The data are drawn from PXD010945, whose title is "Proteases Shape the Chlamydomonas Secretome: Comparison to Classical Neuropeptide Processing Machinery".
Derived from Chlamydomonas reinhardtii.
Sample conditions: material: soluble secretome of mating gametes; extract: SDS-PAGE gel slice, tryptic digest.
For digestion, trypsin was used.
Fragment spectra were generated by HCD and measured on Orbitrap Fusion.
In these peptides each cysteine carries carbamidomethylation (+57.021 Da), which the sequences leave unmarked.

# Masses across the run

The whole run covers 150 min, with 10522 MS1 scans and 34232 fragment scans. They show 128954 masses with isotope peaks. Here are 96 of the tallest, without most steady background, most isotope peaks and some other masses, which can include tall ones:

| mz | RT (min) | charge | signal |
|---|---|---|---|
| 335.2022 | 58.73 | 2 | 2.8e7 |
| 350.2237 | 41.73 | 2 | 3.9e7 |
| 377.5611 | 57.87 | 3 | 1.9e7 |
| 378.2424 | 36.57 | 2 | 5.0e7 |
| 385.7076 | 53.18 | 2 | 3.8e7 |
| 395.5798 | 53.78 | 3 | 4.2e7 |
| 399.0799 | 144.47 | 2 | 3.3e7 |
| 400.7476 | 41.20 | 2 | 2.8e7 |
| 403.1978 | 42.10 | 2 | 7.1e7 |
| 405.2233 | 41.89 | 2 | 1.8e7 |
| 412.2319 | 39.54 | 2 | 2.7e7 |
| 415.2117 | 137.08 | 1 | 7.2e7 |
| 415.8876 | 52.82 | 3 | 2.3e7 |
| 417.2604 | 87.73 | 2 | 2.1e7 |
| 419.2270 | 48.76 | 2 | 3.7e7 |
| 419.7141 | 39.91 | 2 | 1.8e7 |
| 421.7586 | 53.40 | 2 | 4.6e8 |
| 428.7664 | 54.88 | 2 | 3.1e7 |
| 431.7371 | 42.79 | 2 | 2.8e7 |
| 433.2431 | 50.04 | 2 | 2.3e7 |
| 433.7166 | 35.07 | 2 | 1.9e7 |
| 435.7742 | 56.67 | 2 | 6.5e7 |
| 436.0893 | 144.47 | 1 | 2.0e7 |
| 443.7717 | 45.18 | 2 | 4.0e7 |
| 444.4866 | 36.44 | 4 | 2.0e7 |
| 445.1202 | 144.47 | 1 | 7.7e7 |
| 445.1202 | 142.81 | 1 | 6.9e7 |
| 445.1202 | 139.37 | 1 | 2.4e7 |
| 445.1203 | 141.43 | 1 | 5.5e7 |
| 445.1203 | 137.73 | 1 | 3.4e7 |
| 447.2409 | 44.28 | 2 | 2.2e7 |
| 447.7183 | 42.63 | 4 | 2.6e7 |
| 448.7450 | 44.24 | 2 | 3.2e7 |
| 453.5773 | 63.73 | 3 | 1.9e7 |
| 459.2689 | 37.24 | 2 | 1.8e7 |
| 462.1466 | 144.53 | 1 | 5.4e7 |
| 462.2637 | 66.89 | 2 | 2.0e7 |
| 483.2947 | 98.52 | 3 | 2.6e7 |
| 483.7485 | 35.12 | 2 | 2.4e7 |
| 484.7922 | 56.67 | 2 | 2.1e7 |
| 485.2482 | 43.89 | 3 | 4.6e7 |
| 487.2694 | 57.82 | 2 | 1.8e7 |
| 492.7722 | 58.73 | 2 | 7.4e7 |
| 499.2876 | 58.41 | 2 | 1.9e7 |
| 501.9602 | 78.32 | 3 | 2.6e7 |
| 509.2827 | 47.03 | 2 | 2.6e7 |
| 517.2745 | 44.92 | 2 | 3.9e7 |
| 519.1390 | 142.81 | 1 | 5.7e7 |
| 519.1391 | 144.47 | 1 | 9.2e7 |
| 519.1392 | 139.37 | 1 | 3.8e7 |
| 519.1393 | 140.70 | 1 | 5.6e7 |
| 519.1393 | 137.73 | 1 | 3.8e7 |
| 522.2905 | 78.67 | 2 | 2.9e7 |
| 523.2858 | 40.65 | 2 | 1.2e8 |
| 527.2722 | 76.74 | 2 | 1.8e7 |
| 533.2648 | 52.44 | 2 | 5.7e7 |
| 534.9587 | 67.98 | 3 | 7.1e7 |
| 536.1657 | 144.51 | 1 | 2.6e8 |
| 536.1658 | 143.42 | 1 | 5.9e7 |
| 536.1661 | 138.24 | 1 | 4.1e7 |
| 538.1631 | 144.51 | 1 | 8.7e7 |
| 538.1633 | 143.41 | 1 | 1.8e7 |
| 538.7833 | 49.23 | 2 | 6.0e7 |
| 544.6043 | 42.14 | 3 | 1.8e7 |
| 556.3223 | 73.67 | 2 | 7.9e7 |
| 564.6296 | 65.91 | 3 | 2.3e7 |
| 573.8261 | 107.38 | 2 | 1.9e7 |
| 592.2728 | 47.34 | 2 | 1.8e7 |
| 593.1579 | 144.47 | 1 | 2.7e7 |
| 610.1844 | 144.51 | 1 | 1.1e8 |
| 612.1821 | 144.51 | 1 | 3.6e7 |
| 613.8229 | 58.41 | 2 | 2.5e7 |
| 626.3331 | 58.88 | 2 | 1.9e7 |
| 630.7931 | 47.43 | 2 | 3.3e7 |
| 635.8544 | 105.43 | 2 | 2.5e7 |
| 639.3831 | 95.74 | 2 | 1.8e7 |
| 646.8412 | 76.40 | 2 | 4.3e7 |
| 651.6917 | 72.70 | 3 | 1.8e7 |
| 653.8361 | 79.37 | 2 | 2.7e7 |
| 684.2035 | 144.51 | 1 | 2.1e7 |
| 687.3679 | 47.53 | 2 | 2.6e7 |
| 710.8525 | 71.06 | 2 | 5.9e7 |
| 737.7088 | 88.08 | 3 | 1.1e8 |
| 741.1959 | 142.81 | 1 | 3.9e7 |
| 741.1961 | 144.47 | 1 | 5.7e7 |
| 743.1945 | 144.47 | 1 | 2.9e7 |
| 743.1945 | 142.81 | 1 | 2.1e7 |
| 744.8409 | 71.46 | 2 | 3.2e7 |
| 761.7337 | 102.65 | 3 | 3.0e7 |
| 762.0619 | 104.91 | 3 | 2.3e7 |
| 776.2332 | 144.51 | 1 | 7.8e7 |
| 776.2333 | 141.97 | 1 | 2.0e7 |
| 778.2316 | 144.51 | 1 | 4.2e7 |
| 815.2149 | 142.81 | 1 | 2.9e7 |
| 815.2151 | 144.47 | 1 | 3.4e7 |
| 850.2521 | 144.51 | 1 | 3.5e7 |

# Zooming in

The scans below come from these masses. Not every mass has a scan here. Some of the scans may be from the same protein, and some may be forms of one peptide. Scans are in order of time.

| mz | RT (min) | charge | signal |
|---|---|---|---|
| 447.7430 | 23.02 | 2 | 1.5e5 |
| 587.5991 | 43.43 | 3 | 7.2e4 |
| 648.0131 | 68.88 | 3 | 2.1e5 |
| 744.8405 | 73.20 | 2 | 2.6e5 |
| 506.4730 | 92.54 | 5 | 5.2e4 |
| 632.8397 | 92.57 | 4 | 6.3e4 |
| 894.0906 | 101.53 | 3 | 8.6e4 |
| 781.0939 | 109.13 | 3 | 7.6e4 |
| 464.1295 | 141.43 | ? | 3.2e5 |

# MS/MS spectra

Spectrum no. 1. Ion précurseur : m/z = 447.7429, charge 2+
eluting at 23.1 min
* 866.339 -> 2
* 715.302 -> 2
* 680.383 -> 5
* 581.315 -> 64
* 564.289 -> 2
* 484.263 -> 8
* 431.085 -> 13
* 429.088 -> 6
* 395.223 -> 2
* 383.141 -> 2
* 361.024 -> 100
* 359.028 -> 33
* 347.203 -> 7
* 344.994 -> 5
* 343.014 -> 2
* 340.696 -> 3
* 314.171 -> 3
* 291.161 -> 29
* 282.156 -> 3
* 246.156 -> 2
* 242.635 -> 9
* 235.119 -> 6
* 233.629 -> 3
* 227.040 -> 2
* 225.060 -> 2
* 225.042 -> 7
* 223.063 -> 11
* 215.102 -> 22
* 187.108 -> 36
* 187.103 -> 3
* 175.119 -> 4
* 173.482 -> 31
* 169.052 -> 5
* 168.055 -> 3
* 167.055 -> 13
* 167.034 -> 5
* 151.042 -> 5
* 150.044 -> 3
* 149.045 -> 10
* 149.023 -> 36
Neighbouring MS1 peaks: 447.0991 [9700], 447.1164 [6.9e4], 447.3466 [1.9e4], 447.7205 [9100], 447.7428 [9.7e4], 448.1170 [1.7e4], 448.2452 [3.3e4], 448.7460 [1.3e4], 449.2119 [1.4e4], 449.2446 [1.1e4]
Hits:
1. DVVPHTAR, very strong
Fragment annotation:
| m/z | ion |
|---|---|
| 175.12 | y1 |
| 246.16 | y2 |
| 347.20 | y3 |
| 484.26 | y4 |
| 242.64 | y4 2+ |
| 581.32 | y5 |
| 291.16 | y5 2+ |
| 680.38 | y6 |
| 340.70 | y6 2+ |
| 215.10 | b2 |
| 314.17 | b3 |
| 233.63 | y4-H2O 2+ |
| 564.29 | y5-NH3 |
| 282.16 | y5-H2O 2+ |
| 187.11 | a2 |

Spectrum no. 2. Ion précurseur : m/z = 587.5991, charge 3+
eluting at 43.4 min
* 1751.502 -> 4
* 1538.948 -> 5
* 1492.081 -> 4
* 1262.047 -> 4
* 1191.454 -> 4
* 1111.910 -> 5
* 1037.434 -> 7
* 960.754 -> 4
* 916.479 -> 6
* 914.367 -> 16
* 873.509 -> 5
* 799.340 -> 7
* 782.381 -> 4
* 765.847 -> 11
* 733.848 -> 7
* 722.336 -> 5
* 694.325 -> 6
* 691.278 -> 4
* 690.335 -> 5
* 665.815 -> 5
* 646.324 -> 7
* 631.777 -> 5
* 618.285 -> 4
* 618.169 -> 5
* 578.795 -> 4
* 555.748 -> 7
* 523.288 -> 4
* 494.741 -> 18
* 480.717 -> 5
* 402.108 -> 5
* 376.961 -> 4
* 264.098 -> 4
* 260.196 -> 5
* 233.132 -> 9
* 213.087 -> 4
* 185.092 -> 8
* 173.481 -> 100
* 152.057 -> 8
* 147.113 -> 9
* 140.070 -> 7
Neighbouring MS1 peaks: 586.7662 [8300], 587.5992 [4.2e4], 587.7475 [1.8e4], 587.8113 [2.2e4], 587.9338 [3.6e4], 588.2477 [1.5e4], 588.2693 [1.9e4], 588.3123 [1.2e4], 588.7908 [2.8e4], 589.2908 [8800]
Hits:
1. ETSGGPHDPTM(ox)M(ox)VELK, strong
Fragment annotation:
| m/z | ion |
|---|---|
| 147.11 | y1 |
| 260.20 | y2 |
| 782.38 | y6 |
| 722.34 | y13 2+ |
| 765.85 | y14 2+ |
| 916.48 | y8-CH4SO |
| 690.34 | y13-CH4SO 2+ |
| 733.85 | y14-CH4SO 2+ |
| 213.09 | b2-H2O |

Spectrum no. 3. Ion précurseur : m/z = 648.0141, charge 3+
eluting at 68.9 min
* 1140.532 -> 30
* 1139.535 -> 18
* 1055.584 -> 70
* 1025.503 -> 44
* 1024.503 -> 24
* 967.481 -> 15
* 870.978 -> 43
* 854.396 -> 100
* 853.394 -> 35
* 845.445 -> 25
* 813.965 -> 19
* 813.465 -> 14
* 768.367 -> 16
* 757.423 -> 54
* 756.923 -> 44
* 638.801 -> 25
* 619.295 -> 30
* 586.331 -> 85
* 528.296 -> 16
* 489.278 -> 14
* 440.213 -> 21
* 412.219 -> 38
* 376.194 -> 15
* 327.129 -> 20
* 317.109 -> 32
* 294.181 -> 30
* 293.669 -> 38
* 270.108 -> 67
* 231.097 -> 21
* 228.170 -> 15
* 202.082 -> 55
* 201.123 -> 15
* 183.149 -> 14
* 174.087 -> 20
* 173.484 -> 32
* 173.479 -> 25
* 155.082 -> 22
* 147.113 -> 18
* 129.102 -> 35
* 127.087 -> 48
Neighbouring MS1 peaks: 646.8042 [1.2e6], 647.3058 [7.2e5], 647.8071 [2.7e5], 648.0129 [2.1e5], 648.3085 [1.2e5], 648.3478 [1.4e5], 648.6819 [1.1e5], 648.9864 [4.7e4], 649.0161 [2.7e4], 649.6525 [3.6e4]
Hits:
1. NSDITEVKPIGTTPLSGGR, strong
Fragment annotation:
| m/z | ion |
|---|---|
| 376.19 | y4 |
| 489.28 | y5 |
| 586.33 | y6 |
| 293.67 | y6 2+ |
| 845.45 | y9 |
| 1055.58 | y11 |
| 528.30 | y11 2+ |
| 756.92 | y15 2+ |
| 813.47 | y16 2+ |
| 870.98 | y17 2+ |
| 202.08 | b2 |
| 317.11 | b3 |
| 967.48 | b9-NH3 |
| 174.09 | a2 |
| 412.22 | int. PLSGG |
| 757.42 | y15 2+ 13C |
| 813.97 | y16 2+ 13C |
Probable second peptide in the scan: GPDGLSEDEVFK (2+), giving y1 147.11, b2 155.08, b3 270.11, y2 294.18, b4 327.13, b5 440.21, y7 853.39

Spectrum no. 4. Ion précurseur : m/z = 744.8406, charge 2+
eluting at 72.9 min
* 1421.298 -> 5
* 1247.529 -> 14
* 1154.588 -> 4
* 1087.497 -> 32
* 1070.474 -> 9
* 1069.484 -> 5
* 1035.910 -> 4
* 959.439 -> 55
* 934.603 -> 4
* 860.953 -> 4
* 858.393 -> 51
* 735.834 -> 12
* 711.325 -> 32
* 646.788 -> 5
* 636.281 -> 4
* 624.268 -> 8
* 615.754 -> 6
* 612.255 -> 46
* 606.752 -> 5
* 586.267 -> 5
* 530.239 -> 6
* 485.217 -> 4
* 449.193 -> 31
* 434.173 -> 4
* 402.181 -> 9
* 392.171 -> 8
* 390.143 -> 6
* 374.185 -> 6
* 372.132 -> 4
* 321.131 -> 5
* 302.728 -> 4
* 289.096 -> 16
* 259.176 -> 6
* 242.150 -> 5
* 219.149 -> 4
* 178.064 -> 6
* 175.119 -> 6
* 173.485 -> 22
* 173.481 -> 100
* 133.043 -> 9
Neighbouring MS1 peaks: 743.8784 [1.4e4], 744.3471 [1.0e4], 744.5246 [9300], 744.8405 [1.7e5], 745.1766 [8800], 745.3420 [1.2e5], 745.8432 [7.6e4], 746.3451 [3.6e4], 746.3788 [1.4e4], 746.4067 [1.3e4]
Hits: unknown

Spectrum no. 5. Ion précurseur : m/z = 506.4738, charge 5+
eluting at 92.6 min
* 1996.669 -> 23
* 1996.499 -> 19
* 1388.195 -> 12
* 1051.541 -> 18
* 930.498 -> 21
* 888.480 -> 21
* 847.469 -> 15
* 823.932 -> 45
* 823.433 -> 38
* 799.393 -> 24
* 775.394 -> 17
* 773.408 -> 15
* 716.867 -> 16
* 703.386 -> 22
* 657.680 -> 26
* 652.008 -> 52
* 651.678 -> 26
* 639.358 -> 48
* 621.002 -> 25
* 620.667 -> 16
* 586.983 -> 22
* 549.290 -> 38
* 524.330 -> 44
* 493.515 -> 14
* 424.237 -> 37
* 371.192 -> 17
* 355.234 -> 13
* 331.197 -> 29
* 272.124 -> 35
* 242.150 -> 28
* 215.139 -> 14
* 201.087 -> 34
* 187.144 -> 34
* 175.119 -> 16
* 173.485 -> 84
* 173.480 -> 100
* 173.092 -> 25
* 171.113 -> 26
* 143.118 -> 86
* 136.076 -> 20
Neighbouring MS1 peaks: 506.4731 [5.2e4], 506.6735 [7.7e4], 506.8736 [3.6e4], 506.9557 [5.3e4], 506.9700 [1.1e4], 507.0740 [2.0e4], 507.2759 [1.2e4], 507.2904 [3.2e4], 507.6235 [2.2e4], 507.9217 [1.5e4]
Hits:
1. AVAEAVQTLTITRPDDWHLHVR, strong
Fragment annotation:
| m/z | ion |
|---|---|
| 175.12 | y1 |
| 524.33 | y4 |
| 331.20 | y5 2+ |
| 847.47 | y6 |
| 424.24 | y6 2+ |
| 823.43 | y13 2+ |
| 549.29 | y13 3+ |
| 586.98 | y14 3+ |
| 930.50 | y15 2+ |
| 620.67 | y15 3+ |
| 171.11 | b2 |
| 242.15 | b3 |
| 371.19 | b4 |
| 143.12 | a2 |
| 272.12 | int. AEA |
| 621.00 | y15 3+ 13C |
| 823.93 | y13 2+ 13C |

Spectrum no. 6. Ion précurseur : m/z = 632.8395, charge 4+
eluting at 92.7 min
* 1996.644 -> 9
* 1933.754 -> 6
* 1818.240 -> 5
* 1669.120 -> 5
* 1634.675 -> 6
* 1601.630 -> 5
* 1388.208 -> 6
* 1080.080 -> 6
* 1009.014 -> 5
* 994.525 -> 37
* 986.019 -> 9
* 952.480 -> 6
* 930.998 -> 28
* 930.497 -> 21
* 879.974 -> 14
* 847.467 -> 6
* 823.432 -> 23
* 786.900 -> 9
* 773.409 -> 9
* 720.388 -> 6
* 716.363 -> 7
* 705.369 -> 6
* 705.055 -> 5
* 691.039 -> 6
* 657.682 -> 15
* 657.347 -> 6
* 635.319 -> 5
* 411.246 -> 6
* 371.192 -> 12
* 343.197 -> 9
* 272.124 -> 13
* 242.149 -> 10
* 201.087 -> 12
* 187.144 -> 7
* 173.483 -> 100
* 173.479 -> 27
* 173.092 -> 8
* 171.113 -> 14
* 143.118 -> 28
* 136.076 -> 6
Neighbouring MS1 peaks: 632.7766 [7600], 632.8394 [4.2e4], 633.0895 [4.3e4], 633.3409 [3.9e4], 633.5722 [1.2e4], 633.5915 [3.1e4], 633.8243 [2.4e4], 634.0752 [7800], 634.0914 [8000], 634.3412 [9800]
Same neutral mass as scan 5, in a different charge state and at about the same time. Shared peaks include that scan's b2, b3, b4, y6, y13 2+ and y15 2+.
Hits:
1. AVAEAVQTLTITRPDDWHLHVR, strong
Fragment annotation:
| m/z | ion |
|---|---|
| 411.25 | y3 |
| 847.47 | y6 |
| 716.36 | y11 2+ |
| 823.43 | y13 2+ |
| 879.97 | y14 2+ |
| 930.50 | y15 2+ |
| 994.53 | y16 2+ |
| 171.11 | b2 |
| 242.15 | b3 |
| 371.19 | b4 |
| 986.02 | y16-NH3 2+ |
| 143.12 | a2 |
| 343.20 | a4 |
| 272.12 | int. AEA |
| 931.00 | y15 2+ 13C |

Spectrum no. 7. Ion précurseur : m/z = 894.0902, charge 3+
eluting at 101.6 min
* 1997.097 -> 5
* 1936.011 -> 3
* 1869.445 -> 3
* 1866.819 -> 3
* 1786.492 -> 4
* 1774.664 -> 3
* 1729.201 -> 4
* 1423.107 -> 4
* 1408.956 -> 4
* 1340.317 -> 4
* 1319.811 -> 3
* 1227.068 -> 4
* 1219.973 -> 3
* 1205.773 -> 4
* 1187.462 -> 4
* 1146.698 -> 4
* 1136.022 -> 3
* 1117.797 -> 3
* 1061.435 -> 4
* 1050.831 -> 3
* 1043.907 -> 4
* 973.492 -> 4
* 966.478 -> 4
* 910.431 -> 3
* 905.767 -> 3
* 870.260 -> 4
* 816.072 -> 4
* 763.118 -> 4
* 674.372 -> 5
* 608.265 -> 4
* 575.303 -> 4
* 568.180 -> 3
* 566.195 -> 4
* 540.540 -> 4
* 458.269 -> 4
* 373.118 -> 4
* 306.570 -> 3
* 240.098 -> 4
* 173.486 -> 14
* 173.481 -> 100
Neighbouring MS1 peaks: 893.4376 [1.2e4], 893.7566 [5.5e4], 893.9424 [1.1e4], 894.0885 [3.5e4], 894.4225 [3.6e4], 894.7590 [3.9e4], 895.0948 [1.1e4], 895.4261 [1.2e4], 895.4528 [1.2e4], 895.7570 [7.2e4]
Hits:
1. EQLGDKGGEELEGEELEYVLEEGK as its M+1 isotope, weak
Fragment annotation:
| m/z | ion |
|---|---|
| 575.30 | y5 |
| 674.37 | y6 |
| 966.48 | y8 |
| 240.10 | b2-H2O |

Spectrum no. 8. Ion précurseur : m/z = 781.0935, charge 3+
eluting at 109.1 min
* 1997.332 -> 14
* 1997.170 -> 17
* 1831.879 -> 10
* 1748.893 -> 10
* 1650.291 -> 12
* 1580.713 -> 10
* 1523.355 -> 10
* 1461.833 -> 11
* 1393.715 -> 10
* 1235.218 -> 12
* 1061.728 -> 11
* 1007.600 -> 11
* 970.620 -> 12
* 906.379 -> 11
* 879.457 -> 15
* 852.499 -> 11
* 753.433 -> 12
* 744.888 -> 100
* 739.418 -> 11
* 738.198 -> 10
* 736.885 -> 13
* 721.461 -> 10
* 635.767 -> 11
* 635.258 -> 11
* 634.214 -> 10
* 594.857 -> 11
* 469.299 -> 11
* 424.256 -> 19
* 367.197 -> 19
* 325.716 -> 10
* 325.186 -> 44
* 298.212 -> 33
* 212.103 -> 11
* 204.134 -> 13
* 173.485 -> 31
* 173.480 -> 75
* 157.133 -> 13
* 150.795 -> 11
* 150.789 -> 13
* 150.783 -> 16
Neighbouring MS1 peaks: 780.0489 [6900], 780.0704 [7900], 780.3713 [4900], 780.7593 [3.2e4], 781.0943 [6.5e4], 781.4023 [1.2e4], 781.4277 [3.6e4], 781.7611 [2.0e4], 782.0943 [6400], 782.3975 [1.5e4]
Hits:
1. AIIMPNLVPPVNTTQAAIEYGK as its M+1 isotope, strong
Fragment annotation:
| m/z | ion |
|---|---|
| 204.13 | y2 |
| 367.20 | y3 |
| 879.46 | y8 |
| 744.89 | y14 2+ |
| 298.21 | b3 |
| 753.43 | b7 |
| 852.50 | b8 |
| 157.13 | a2 |
| 325.19 | int. PNL |
| 424.26 | int. PNLV |

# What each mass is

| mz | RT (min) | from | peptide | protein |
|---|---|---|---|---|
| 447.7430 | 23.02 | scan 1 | DVVPHTAR | Dihydroorotase, mitochondrial (A0A2K3D822) |
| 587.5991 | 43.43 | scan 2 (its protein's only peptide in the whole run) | ETSGGPHDPTM(ox)M(ox)VELK | Methyltransferase type 11 domain-containing protein (A0A2K3DDJ7) (rests on one peptide) |
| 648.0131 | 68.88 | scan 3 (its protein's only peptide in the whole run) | NSDITEVKPIGTTPLSGGR | Uncharacterized protein (A0A2K3D191) (rests on one peptide) |
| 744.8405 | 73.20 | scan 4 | no label | - |
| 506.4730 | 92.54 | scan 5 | AVAEAVQTLTITRPDDWHLHVR | Dihydroorotase, mitochondrial (A0A2K3D822) |
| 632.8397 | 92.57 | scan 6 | AVAEAVQTLTITRPDDWHLHVR | Dihydroorotase, mitochondrial (A0A2K3D822) |
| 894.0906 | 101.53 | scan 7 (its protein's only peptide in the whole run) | EQLGDKGGEELEGEELEYVLEEGK as its M+1 isotope (uncertain) | Methyltransferase type 11 domain-containing protein (A0A2K3DDJ7), if the peptide is right (rests on one peptide) |
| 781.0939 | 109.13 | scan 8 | AIIMPNLVPPVNTTQAAIEYGK as its M+1 isotope | Dihydroorotase, mitochondrial (A0A2K3D822) |
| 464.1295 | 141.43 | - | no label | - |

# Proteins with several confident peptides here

- Scans 1, 5, 6 and 8: 3 peptides of Dihydroorotase, mitochondrial (CHLRE_11g467550v5, A0A2K3D822). These scans cover residues 43-64, 71-78 and 83-104 of its 390 residues.